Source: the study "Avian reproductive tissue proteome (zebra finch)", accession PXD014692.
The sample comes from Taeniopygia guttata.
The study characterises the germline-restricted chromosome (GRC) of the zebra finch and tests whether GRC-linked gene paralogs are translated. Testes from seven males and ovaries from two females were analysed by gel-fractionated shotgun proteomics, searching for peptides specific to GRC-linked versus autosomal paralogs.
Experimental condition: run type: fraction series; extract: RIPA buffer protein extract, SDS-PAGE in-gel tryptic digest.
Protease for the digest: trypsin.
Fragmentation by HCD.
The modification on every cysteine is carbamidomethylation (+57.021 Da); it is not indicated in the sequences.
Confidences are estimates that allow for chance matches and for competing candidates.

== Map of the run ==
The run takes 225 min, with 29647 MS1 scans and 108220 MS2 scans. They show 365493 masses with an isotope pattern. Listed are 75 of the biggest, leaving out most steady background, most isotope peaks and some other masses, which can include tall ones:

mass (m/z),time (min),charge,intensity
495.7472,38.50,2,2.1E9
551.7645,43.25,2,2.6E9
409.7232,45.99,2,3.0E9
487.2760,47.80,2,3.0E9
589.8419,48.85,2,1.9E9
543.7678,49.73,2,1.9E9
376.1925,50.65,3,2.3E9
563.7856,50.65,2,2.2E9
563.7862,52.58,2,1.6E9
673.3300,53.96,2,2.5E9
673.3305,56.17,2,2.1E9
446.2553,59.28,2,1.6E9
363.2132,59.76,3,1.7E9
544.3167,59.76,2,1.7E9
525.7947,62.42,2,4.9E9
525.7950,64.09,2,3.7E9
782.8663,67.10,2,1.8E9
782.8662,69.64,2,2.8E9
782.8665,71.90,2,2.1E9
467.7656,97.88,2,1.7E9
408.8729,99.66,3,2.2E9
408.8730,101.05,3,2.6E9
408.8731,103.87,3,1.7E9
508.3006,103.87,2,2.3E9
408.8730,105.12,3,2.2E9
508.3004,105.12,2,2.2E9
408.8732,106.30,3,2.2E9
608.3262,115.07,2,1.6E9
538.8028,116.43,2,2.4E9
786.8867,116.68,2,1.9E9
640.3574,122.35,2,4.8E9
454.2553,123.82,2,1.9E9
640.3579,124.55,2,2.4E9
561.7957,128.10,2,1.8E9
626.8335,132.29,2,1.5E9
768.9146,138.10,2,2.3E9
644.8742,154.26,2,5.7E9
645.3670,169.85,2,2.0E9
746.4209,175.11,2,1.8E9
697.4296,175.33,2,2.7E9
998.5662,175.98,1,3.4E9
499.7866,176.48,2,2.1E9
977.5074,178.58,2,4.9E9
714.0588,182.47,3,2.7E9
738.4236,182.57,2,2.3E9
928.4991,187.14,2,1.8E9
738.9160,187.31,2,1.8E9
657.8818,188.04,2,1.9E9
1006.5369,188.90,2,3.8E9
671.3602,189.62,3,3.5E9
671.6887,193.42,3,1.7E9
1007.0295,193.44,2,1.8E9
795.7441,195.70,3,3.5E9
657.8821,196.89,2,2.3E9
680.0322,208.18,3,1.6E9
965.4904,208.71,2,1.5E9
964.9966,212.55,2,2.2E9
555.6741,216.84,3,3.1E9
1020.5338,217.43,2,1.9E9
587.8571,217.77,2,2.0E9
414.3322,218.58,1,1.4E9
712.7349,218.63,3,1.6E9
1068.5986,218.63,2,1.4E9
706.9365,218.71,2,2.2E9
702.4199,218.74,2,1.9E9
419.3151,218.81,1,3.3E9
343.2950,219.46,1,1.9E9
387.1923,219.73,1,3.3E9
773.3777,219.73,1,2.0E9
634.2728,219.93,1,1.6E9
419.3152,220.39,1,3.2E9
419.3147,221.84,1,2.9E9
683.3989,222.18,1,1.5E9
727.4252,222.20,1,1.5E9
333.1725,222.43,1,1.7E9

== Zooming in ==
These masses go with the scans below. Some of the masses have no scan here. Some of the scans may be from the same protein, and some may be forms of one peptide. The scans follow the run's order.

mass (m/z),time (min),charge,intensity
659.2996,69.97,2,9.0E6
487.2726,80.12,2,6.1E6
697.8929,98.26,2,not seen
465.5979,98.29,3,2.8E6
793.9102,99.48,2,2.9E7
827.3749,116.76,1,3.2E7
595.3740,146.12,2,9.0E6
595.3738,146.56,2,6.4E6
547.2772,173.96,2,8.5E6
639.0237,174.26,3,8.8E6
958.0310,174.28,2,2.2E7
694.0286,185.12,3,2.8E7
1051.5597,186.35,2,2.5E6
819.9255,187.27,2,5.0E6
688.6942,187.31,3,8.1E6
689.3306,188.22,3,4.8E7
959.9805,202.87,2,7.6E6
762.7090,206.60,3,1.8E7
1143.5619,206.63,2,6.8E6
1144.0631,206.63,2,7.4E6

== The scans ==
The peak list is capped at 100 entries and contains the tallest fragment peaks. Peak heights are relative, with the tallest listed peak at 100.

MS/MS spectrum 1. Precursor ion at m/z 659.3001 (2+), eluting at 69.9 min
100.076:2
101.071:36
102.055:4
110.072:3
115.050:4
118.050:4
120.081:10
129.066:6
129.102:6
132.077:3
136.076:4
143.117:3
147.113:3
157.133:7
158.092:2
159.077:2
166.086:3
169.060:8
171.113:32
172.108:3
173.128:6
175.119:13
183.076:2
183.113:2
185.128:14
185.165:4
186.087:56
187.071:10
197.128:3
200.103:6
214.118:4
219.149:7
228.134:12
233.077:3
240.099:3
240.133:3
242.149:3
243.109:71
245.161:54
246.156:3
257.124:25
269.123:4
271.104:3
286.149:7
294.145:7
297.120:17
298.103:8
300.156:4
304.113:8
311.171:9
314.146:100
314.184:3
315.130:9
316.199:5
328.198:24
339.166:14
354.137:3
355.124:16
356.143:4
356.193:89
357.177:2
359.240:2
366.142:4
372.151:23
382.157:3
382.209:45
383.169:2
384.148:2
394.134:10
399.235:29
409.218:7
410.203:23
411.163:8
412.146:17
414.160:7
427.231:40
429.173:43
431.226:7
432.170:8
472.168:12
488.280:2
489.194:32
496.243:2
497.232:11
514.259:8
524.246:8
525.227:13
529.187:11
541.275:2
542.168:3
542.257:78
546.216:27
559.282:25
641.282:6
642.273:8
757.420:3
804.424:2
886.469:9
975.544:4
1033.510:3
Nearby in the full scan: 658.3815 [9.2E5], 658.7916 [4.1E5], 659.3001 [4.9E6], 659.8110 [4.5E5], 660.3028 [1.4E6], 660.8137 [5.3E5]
Fragment assignments: nothing assigned
Peptide matches: no reliable match

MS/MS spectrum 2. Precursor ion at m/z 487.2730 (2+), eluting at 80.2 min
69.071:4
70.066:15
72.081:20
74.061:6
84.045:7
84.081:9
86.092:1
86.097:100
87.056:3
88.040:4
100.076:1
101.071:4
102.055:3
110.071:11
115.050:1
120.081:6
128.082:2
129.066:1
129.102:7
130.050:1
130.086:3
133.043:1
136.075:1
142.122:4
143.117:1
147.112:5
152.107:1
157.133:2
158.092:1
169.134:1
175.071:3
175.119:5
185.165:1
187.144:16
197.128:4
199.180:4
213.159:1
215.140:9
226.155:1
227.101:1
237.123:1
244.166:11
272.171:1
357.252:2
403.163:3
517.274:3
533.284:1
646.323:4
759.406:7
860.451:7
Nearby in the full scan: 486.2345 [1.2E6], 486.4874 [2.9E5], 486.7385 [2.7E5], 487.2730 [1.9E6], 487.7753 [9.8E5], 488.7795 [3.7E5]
Fragment assignments: 147.112 y1 +K | 244.166 y2 +P | 357.252 y3 +L | 517.274 y4 +C | 646.323 y5 +E | 759.406 y6 +L | 860.451 y7 +T | 215.140 b2 +IT | 129.102 y1-H2O | 130.086 y1-NH3 | 226.155 y2-H2O | 197.128 b2-H2O | 187.144 a2 | 403.163 int. LEC | 70.066 immonium P | 74.061 immonium T | 84.045 immonium E-H2O | 84.081 immonium K-NH3 | 86.097 immonium L/I | 102.055 immonium E | 133.043 immonium C(cam)
Peptide matches:
- ITLECLPK | 99%

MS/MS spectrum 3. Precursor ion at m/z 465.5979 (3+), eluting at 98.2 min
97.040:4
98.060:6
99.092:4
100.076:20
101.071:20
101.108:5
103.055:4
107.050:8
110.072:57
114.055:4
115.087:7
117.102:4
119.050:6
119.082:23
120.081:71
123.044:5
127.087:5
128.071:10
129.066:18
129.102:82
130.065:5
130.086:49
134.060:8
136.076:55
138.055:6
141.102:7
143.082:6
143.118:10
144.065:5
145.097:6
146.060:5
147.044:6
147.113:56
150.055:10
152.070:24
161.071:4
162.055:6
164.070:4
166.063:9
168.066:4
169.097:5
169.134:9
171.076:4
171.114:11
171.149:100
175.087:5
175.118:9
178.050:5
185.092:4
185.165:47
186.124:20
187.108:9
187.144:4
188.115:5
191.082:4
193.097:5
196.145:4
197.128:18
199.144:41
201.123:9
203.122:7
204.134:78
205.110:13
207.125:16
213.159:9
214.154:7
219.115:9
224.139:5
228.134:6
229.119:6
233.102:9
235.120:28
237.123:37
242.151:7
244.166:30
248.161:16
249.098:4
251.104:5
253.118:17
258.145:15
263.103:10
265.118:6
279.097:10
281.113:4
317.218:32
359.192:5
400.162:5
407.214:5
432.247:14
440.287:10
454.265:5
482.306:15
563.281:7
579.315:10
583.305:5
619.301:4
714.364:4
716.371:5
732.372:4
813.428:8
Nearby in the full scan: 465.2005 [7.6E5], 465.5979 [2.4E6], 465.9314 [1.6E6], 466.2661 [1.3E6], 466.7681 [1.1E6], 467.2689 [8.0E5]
Fragment assignments: 147.113 y1 +K | 248.161 y2 +T | 563.281 y4 +WE | 813.428 y6 +HL | 407.214 y6++ | 213.159 b2 +LV | 129.102 y1-H2O | 130.086 y1-NH3 | 359.192 y3-H2O | 583.305 y9-NH3++ | 185.165 a2 | 101.071 immonium Q | 101.108 immonium K | 110.072 immonium H
Peptide matches:
- LVQLQHLWETK | 98%

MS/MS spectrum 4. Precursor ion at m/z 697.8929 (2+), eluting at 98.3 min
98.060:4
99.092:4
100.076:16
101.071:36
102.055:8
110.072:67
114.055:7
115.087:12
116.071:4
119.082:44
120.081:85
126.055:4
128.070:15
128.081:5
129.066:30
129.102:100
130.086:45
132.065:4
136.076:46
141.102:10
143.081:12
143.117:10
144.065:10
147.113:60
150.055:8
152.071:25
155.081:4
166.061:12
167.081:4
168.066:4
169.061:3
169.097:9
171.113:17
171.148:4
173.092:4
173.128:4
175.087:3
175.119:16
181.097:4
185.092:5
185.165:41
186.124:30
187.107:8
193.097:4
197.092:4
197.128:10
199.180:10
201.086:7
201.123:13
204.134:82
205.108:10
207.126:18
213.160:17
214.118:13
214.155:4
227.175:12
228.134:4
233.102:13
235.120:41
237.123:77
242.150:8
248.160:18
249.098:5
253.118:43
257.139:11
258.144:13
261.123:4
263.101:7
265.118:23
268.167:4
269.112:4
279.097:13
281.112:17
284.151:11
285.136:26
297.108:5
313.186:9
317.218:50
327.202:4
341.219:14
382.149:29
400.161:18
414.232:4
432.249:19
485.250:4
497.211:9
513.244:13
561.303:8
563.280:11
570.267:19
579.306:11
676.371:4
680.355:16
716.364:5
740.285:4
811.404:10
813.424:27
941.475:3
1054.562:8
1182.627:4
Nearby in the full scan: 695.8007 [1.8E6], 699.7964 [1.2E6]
The same neutral mass as scan 3, at another charge and at about the same time. Recurring here: that scan's b2, y1, y2, y4 and y6.
Fragment assignments: 147.113 y1 +K | 248.160 y2 +T | 563.280 y4 +WE | 676.371 y5 +L | 813.424 y6 +H | 941.475 y7 +Q | 1054.562 y8 +L | 1182.627 y9 +Q | 213.160 b2 +LV | 341.219 b3 +Q | 129.102 y1-H2O | 130.086 y1-NH3 | 185.165 a2 | 101.071 immonium Q | 102.055 immonium E | 110.072 immonium H
Peptide matches:
- LVQLQHLWETK | 99%

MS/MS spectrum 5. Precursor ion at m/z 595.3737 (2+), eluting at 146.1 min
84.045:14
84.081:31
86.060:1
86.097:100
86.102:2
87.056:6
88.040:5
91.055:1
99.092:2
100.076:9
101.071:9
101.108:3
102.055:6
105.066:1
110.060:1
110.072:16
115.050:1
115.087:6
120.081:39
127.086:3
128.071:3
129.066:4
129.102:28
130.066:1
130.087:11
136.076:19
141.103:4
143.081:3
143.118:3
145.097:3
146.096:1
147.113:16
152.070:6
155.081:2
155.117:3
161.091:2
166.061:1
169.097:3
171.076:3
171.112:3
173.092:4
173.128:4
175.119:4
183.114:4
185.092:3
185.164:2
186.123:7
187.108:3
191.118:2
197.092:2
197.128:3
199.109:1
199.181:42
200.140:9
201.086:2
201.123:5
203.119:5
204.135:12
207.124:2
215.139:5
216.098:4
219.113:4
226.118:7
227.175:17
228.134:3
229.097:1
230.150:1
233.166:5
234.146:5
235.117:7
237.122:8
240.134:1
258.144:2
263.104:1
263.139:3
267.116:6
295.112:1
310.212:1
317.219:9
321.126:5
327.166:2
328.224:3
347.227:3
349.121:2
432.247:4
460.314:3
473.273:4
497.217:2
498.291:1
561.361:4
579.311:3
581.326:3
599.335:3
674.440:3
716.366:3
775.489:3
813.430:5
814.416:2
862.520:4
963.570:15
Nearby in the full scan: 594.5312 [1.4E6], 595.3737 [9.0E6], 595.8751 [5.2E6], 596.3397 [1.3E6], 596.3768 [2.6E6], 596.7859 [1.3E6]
Fragment assignments: 147.113 y1 +K | 234.146 y2 +S | 347.227 y3 +L | 460.314 y4 +L | 561.361 y5 +T | 674.440 y6 +L | 775.489 y7 +T | 862.520 y8 +S | 963.570 y9 +T | 227.175 b2 +LL | 328.224 b3 +T | 129.102 y1-H2O | 130.087 y1-NH3 | 310.212 b3-H2O | 498.291 b5-H2O | 199.181 a2 | 84.081 immonium K-NH3 | 86.097 immonium L/I | 101.108 immonium K
Peptide matches:
- LLTSTLTLLSK | 99%

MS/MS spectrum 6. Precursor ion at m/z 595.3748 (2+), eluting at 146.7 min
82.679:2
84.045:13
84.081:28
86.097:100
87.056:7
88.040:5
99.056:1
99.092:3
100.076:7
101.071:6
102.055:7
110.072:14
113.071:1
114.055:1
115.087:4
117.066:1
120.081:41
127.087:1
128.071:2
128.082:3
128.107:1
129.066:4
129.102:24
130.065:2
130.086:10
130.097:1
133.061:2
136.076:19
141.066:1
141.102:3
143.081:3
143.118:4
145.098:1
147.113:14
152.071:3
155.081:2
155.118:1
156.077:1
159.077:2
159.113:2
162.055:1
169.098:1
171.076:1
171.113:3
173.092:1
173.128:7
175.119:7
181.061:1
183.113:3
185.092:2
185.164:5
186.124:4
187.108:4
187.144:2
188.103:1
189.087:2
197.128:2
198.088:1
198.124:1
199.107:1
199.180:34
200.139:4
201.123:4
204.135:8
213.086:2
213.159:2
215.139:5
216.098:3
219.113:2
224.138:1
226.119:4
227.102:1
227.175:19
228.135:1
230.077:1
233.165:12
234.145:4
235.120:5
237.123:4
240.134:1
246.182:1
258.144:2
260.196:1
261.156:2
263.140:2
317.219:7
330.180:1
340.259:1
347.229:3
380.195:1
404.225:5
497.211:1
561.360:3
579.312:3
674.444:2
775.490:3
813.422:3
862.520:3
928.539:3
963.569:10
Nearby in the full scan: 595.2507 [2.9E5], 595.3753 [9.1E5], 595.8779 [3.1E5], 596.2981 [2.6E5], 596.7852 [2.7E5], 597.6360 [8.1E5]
The same precursor as scan 5. Shared peaks include that scan's y1, y2, y3, y5, y6, y7, y8 and y9.
Fragment assignments: 147.113 y1 +K | 234.145 y2 +S | 347.229 y3 +L | 561.360 y5 +TL | 674.444 y6 +L | 775.490 y7 +T | 862.520 y8 +S | 963.569 y9 +T | 227.175 b2 +LL | 129.102 y1-H2O | 130.086 y1-NH3 | 199.180 a2 | 84.081 immonium K-NH3 | 86.097 immonium L/I
Peptide matches:
- LLTSTLTLLSK | 99%

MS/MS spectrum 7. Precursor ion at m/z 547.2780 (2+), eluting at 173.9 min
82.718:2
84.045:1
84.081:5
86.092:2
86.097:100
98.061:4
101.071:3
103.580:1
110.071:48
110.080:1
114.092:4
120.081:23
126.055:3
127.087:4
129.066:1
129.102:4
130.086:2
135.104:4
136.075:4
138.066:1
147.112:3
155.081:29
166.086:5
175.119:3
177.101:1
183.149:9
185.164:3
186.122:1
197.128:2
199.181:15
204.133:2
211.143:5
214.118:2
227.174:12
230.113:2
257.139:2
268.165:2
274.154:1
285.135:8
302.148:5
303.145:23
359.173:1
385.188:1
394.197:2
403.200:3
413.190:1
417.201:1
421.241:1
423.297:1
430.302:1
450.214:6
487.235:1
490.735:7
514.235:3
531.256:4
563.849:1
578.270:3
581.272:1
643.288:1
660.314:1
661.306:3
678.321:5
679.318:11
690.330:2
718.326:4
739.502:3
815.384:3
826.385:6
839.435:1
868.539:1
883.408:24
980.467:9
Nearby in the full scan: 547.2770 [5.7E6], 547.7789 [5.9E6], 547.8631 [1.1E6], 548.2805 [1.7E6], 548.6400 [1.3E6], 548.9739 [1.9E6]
Fragment assignments: 166.086 y1 +F | 303.145 y2 +H | 450.214 y3 +F | 578.270 y4 +Q | 679.318 y5 +T | 826.385 y6 +F | 883.408 y7 +G | 980.467 y8 +P | 490.735 y8++ | 211.143 b2 +IP | 268.165 b3 +G | 285.135 y2-H2O | 661.306 y5-H2O | 183.149 a2 | 127.087 int. PG-CO | 155.081 int. PG | 230.113 int. TQ | 302.148 int. PGF | 403.200 int. PGFT | 413.190 int. QFH | 531.256 int. PGFTQ | 678.321 int. PGFTQF | 84.045 immonium Q-NH3 | 86.097 immonium L/I | 101.071 immonium Q | 110.071 immonium H | 120.081 immonium F
Peptide matches:
- IPGFTQFHF | 99%

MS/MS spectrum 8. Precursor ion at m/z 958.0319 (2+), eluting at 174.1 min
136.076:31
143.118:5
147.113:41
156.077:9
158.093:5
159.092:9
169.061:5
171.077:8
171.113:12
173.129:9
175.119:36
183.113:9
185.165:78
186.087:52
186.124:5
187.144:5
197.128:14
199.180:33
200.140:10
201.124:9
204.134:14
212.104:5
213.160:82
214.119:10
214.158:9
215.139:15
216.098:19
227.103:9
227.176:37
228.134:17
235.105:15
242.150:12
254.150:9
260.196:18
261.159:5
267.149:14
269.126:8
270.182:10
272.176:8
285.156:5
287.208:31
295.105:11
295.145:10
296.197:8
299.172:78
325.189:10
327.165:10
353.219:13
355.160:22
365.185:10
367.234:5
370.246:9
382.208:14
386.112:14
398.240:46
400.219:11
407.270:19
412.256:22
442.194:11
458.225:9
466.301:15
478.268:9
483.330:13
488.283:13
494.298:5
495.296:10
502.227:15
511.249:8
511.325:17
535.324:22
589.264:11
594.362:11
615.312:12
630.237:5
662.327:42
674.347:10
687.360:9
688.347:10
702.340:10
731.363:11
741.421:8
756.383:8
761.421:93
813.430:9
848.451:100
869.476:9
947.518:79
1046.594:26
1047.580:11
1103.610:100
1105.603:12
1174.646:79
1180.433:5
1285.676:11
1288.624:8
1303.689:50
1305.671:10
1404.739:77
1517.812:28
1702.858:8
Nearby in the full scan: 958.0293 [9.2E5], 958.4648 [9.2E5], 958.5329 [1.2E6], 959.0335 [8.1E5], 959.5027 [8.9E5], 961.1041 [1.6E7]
Fragment assignments: 147.113 y1 +K | 260.196 y2 +I | 407.270 y3 +F | 535.324 y4 +Q | 761.421 y6 +PE | 848.451 y7 +S | 947.518 y8 +V | 1046.594 y9 +V | 1103.610 y10 +G | 1174.646 y11 +A | 1303.689 y12 +E | 1404.739 y13 +T | 1517.812 y14 +L | 213.160 b2 +VL | 270.182 b3 +G | 398.240 b4 +Q | 511.325 b5 +L | 741.421 b7 +TE | 869.476 b9 +AG | 1285.676 y12-H2O | 494.298 b5-NH3 | 594.362 b6-H2O | 185.165 a2 | 370.246 a4 | 483.330 a5 | 143.118 int. LG-CO | 158.093 int. GQ-CO | 171.113 int. LG | 186.087 int. GQ | 187.144 int. LT-CO | 197.128 int. LT-H2O | 215.139 int. LT | 227.103 int. PE | 228.134 int. AGV | 242.150 int. QL | 261.159 int. FI | 299.172 int. LGQ | 355.160 int. PEQ | 400.219 int. GQLT | 412.256 int. LGQL | 442.194 int. SPEQ | 502.227 int. PEQF | 615.312 int. PEQFI
Peptide matches:
- VLGQLTEAGVVSPEQFIK | 99%

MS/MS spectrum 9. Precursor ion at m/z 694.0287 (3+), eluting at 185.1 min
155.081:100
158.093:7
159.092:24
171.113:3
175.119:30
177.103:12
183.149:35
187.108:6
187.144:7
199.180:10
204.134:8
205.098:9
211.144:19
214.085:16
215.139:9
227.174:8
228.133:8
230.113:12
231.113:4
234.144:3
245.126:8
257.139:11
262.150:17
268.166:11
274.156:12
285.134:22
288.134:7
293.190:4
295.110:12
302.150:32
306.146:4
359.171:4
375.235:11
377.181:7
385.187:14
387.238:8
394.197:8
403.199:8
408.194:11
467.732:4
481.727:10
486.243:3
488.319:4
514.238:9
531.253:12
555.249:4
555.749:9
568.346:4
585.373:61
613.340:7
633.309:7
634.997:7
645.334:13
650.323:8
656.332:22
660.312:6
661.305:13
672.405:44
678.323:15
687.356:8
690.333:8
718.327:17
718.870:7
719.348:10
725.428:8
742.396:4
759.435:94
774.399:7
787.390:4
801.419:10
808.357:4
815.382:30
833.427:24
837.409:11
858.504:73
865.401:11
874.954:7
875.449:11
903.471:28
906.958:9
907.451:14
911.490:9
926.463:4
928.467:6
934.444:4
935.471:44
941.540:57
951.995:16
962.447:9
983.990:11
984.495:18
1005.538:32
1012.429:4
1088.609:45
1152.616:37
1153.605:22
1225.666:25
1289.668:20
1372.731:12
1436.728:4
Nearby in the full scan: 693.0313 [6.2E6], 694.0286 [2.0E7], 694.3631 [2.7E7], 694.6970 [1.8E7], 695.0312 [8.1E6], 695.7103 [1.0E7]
Relative to scan 7, the neutral mass is about 986.52 Da heavier. Shared peaks include scan 7's b2 and b3. Moved by the same mass, divided by the ion's charge: that scan's y1 to 1152.616 (y10 here), y2 to 1289.668 (y11 here), y3 to 1436.728 (y12 here), y8++ to 983.990 (y17++ here).
Fragment assignments: 175.119 y1 +R | 262.150 y2 +S | 375.235 y3 +L | 488.319 y4 +L | 585.373 y5 +P | 293.190 y5++ | 672.405 y6 +S | 759.435 y7 +S | 858.504 y8 +V | 1005.538 y9 +M[+15.9949] | 1152.616 y10 +F | 1289.668 y11 +H | 645.334 y11++ | 1436.728 y12 +F | 718.870 y12++ | 833.427 y14++ +TQ | 906.958 y15++ +F | 935.471 y16++ +G | 983.990 y17++ +P | 656.332 y17+++ | 211.144 b2 +IP | 268.166 b3 +G | 928.467 b8 | 158.093 y1-NH3 | 245.126 y2-NH3 | 568.346 y5-NH3 | 941.540 y9-CH4SO | 1088.609 y10-CH4SO | 1225.666 y11-CH4SO | 613.340 y11-CH4SO++ | 1372.731 y12-CH4SO | 874.954 y15-CH4SO++ | 903.471 y16-CH4SO++ | 926.463 y16-H2O++ | 951.995 y17-CH4SO++ | 183.149 a2 | 155.081 int. PG | 177.103 int. GF-CO | 187.108 int. VS | 199.180 int. LL-CO | 205.098 int. GF | 227.174 int. LL | 230.113 int. TQ | 257.139 int. FH-CO | 285.134 int. FH | 288.134 int. GFT-H2O | 295.110 int. FM[+15.9949] | 302.150 int. PGF | 306.146 int. GFT | 359.171 int. FTQ-H2O | 377.181 int. FTQ | 403.199 int. PGFT | 514.238 int. TQFH | 531.253 int. PGFTQ | 678.323 int. PGFTQF | 875.449 y15-CH4SO++ M+1 | 984.495 y17++ M+1
Peptide matches:
- IPGFTQFHFM[+15.9949]VSSPLLSR | 99%

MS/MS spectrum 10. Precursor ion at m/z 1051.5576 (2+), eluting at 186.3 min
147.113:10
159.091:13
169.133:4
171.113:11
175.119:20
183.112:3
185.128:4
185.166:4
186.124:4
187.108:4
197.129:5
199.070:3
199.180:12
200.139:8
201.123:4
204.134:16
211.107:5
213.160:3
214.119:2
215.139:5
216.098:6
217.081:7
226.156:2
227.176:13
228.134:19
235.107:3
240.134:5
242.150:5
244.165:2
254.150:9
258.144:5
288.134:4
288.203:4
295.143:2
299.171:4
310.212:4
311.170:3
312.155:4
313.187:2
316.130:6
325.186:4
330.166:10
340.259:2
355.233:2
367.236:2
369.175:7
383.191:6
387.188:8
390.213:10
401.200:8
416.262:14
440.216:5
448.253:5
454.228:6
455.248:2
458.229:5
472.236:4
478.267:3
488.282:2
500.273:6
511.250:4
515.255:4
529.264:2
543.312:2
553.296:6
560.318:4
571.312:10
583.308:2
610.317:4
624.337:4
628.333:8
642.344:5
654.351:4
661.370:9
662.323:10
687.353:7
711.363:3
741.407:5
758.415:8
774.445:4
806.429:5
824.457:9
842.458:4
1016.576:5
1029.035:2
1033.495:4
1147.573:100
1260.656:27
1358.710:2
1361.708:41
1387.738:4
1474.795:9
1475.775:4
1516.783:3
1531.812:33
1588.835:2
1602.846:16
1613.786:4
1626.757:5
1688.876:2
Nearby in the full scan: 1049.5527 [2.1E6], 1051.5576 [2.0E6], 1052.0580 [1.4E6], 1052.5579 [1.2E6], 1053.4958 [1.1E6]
Fragment assignments: 175.119 y1 +R | 288.203 y2 +I | 416.262 y3 +Q | 758.415 y6 +NLD | 1147.573 y9 +PYE | 1260.656 y10 +L | 1361.708 y11 +T | 1474.795 y12 +L | 1531.812 y13 +G | 1602.846 y14 +A | 171.113 b2 +AV | 258.144 b3 +S | 387.188 b4 +E | 500.273 b5 +L | 571.312 b6 +A | 628.333 b7 +G | 741.407 b8 +L | 842.458 b9 +T | 1033.495 y8-NH3 | 240.134 b3-H2O | 369.175 b4-H2O | 553.296 b6-H2O | 610.317 b7-H2O | 824.457 b9-H2O | 543.312 a6 | 185.128 int. LA | 187.108 int. VS | 197.129 int. LT-H2O | 199.070 int. SE-H2O | 200.139 int. NL-CO | 215.139 int. LT | 217.081 int. SE | 228.134 int. NL | 242.150 int. QI | 312.155 int. SEL-H2O | 330.166 int. SEL | 355.233 int. LAGL | 401.200 int. SELA
Peptide matches:
- AVSELAGLTLPYENLDQIR | 99%

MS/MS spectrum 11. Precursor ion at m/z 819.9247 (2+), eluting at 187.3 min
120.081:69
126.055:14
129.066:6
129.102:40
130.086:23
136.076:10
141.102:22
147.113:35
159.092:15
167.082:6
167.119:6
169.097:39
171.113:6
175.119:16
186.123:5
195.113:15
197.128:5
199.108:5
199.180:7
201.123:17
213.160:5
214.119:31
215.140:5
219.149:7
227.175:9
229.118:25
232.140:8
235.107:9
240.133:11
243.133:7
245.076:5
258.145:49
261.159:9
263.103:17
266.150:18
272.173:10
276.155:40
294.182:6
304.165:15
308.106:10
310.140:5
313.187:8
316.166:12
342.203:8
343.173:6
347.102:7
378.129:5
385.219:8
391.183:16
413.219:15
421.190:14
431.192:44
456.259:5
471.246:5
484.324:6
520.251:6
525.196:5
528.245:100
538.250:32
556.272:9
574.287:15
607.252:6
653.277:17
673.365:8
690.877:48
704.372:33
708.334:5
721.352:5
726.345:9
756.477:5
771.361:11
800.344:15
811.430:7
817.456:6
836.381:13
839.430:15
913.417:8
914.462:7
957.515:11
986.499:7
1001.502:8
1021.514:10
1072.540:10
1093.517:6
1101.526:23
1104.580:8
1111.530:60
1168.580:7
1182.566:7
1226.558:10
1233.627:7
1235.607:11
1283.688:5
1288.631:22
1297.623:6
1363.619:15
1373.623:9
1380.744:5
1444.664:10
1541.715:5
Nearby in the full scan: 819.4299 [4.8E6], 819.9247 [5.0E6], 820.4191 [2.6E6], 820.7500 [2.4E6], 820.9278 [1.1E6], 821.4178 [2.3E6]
Fragment assignments: 175.119 y1 +R | 272.173 y2 +P | 484.324 y4 +VL | 1001.502 y8 | 1072.540 y9 +A | 1235.607 y10 +Y | 304.165 b3 +GVF | 385.219 b4-H2O | 129.102 a2 | 120.081 immonium F | 136.076 immonium Y | 159.092 immonium W
Peptide matches:
- GVFVYASWEDVLPR as its M+1 isotope | 85%

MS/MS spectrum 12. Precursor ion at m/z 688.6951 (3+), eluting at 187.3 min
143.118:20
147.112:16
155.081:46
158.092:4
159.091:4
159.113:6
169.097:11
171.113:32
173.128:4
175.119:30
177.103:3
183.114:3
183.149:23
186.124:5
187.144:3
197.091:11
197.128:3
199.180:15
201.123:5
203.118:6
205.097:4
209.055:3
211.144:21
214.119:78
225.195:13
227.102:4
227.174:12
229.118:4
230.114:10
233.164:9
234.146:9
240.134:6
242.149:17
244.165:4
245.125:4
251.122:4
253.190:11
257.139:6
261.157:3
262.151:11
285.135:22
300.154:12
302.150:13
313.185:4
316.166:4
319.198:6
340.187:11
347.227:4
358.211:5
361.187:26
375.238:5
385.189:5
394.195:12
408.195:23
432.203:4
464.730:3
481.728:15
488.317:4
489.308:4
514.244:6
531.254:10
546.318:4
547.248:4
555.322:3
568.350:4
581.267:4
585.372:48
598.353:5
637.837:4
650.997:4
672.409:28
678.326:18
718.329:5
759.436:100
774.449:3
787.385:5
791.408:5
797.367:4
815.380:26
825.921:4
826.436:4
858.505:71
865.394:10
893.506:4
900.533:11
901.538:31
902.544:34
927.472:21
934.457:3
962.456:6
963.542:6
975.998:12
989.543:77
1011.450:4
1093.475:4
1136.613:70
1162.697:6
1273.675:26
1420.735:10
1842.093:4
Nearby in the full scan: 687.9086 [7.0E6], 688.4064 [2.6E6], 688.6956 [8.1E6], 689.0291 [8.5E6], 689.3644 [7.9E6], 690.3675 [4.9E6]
Against scan 9, the neutral mass is about 16.00 Da lighter. Shared peaks include scan 9's y1, y2, y3, y4, y5, y6, y7 and y8. Shifted by that mass, divided by the ion's charge: scan 9's y9 to 989.543, y10 to 1136.613, y11 to 1273.675, y12 to 1420.735, y16++ to 927.472.
Fragment assignments: 175.119 y1 +R | 262.151 y2 +S | 375.238 y3 +L | 488.317 y4 +L | 585.372 y5 +P | 672.409 y6 +S | 759.436 y7 +S | 858.505 y8 +V | 989.543 y9 +M | 1136.613 y10 +F | 1273.675 y11 +H | 1420.735 y12 +F | 927.472 y16++ | 975.998 y17++ +P | 650.997 y17+++ | 211.144 b2 +IP | 791.408 b7 | 158.092 y1-NH3 | 245.125 y2-NH3 | 358.211 y3-NH3 | 568.350 y5-NH3 | 183.149 a2 | 155.081 int. PG | 173.128 int. LS-CO | 177.103 int. GF-CO | 183.114 int. LS-H2O | 199.180 int. LL-CO | 201.123 int. LS | 205.097 int. GF | 227.174 int. LL | 230.114 int. TQ | 257.139 int. FH-CO | 285.135 int. FH | 302.150 int. PGF | 432.203 int. FHF | 514.244 int. TQFH | 531.254 int. PGFTQ | 678.326 int. PGFTQF
Peptide matches:
- IPGFTQFHFMVSSPLLSR | 99%

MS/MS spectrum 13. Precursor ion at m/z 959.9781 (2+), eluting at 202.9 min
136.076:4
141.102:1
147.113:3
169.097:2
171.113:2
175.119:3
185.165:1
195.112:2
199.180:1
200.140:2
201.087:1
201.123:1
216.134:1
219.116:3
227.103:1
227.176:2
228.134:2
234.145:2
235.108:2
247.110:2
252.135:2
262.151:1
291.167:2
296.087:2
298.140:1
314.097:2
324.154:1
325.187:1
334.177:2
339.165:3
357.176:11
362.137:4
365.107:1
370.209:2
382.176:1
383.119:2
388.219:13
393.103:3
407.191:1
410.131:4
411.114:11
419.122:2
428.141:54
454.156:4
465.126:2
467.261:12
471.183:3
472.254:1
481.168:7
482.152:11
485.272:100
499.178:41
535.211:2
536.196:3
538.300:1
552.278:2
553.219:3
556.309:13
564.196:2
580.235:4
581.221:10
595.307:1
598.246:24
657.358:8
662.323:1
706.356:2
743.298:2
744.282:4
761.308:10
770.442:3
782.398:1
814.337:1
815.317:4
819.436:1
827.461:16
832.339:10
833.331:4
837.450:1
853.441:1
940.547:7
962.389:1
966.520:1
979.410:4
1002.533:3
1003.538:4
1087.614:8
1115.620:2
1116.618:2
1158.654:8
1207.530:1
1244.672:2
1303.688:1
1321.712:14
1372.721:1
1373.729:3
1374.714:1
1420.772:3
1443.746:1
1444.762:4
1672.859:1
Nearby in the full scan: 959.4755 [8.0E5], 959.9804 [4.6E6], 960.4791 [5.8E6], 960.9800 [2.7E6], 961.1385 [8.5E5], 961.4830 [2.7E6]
Fragment assignments: nothing assigned
Peptide matches: no peptide assigned

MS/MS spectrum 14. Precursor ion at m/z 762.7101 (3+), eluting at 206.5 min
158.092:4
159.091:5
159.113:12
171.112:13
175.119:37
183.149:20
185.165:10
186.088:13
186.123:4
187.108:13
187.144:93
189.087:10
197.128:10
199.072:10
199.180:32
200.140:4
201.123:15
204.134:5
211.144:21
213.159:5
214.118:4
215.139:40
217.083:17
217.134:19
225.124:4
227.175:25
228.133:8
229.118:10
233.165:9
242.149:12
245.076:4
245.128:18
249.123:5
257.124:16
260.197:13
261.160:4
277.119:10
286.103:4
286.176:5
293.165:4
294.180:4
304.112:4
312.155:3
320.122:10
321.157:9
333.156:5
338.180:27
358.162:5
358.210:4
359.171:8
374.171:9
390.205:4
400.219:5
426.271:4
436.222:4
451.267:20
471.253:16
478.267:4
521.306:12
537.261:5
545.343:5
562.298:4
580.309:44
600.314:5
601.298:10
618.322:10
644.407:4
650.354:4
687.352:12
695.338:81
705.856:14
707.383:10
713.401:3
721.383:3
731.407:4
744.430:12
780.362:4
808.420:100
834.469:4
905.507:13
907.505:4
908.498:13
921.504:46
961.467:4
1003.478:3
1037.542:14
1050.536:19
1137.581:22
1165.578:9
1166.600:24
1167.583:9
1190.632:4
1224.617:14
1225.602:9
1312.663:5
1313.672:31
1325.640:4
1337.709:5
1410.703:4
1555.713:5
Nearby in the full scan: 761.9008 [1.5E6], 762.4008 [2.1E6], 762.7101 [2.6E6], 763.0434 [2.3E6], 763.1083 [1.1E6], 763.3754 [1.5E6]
Fragment assignments: 175.119 y1 +R | 338.180 y2 +Y | 451.267 y3 +L | 580.309 y4 +E | 695.338 y5 +D | 808.420 y6 +L | 921.504 y7 +I | 1050.536 y8 +E | 1137.581 y9 +S | 1224.617 y10 +S | 1325.640 y11 +T | 1555.713 y13 +DD | 215.139 b2 +TI | 286.176 b3 +A | 400.219 b4 +N | 471.253 b5 +A | 618.322 b6 +F | 731.407 b7 +I | 961.467 b9 +DD | 158.092 y1-NH3 | 321.157 y2-NH3 | 562.298 y4-H2O | 197.128 b2-H2O | 600.314 b6-H2O | 601.298 b6-NH3 | 713.401 b7-H2O | 187.144 a2 | 186.088 int. AN | 189.087 int. TS | 199.072 int. DT-H2O | 199.180 int. IL-CO | 201.123 int. ID-CO | 217.083 int. DT | 227.175 int. IL | 229.118 int. ID | 233.165 int. FI-CO | 245.076 int. DE | 257.124 int. ANA | 261.160 int. FI | 286.103 int. DTS-H2O | 304.112 int. DTS | 333.156 int. NAF | 358.162 int. LDE
Peptide matches:
- TIANAFIDDTSSEILDELYR | 99%

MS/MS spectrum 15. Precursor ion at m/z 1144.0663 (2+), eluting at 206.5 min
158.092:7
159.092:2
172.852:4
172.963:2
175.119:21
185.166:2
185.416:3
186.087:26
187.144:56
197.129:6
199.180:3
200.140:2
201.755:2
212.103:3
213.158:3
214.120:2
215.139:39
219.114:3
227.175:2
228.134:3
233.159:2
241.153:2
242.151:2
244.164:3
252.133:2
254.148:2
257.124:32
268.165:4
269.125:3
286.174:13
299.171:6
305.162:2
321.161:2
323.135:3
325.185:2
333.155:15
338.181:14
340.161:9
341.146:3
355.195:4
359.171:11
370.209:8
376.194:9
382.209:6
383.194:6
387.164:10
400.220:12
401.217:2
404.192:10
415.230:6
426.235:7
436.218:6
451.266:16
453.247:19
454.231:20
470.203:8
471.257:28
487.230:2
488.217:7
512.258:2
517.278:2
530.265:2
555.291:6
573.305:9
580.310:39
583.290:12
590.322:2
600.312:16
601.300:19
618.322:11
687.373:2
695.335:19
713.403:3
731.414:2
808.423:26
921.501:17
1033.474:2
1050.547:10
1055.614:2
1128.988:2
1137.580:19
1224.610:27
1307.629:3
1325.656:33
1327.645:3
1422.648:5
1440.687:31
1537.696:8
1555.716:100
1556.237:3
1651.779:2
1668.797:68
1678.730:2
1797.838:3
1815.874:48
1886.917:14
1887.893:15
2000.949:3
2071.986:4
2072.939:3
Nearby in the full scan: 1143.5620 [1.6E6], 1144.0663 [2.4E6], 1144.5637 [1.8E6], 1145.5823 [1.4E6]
Fragment assignments: 175.119 y1 +R | 338.181 y2 +Y | 451.266 y3 +L | 580.310 y4 +E | 695.335 y5 +D | 808.423 y6 +L | 921.501 y7 +I | 1050.547 y8 +E | 1137.580 y9 +S | 1224.610 y10 +S | 1325.656 y11 +T | 1440.687 y12 +D | 1555.716 y13 +D | 1668.797 y14 +I | 1815.874 y15 +F | 1886.917 y16 +A | 2000.949 y17 +N | 2071.986 y18 +A | 215.139 b2 +TI | 286.174 b3 +A | 400.220 b4 +N | 471.257 b5 +A | 618.322 b6 +F | 731.414 b7 +I | 158.092 y1-NH3 | 1537.696 y13-H2O | 1651.779 y14-NH3 | 1797.838 y15-H2O | 197.129 b2-H2O | 268.165 b3-H2O | 382.209 b4-H2O | 383.194 b4-NH3 | 453.247 b5-H2O | 454.231 b5-NH3 | 600.312 b6-H2O | 601.300 b6-NH3 | 713.403 b7-H2O | 187.144 a2 | 186.087 int. AN | 199.180 int. IL-CO | 219.114 int. AF | 227.175 int. IL | 257.124 int. ANA | 299.171 int. IAN | 333.155 int. NAF | 370.209 int. IANA | 404.192 int. ANAF
Peptide matches:
- TIANAFIDDTSSEILDELYR as its M+1 isotope | 99%

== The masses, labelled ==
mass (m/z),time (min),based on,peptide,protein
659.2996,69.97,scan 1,unknown,-
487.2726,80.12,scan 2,ITLECLPK,GNPNAT1
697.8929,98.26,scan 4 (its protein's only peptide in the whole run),LVQLQHLWETK,Solute carrier family 66 member 3 (A0A674H3X6) (rests on one peptide)
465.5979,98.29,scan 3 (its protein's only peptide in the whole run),LVQLQHLWETK,Solute carrier family 66 member 3 (A0A674H3X6) (rests on one peptide)
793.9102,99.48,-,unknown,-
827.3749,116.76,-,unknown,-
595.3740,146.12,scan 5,LLTSTLTLLSK,GNPNAT1
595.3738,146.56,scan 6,LLTSTLTLLSK,GNPNAT1
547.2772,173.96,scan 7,IPGFTQFHF,AGA
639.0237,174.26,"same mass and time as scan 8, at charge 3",VLGQLTEAGVVSPEQFIK,GNPNAT1
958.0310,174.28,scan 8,VLGQLTEAGVVSPEQFIK,GNPNAT1
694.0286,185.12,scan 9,IPGFTQFHFM[+15.9949]VSSPLLSR,AGA
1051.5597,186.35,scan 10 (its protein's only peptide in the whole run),AVSELAGLTLPYENLDQIR,NDUFS1 (rests on one peptide)
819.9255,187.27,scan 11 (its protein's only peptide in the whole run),GVFVYASWEDVLPR as its M+1 isotope,NDUFS1 (rests on one peptide)
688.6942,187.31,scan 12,IPGFTQFHFMVSSPLLSR,AGA
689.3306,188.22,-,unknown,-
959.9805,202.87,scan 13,unknown,-
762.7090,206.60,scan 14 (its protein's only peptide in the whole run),TIANAFIDDTSSEILDELYR,TNFAIP8L1 (rests on one peptide)
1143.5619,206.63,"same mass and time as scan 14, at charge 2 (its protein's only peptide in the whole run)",TIANAFIDDTSSEILDELYR,TNFAIP8L1 (rests on one peptide)
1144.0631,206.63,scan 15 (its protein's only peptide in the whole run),TIANAFIDDTSSEILDELYR as its M+1 isotope,TNFAIP8L1 (rests on one peptide)

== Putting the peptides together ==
- Scans 2, 5, 6 and 8: 3 peptides of Glucosamine 6-phosphate N-acetyltransferase (GNPNAT1, A0A674HFW8). These scans cover residues 62-79, 142-152 and 159-166 of its 236 residues.
- Scans 7, 9 and 12: 2 peptides of N(4)-(Beta-N-acetylglucosaminyl)-L-asparaginase (AGA, H0Z7V0). These scans cover residues 326-343 of its 352 residues.
- Scans 10 and 11: 2 peptides of NADH-ubiquinone oxidoreductase 75 kDa subunit, mitochondrial (NDUFS1, A0A674H213). These scans cover residues 355-368 and 668-686 of its 770 residues.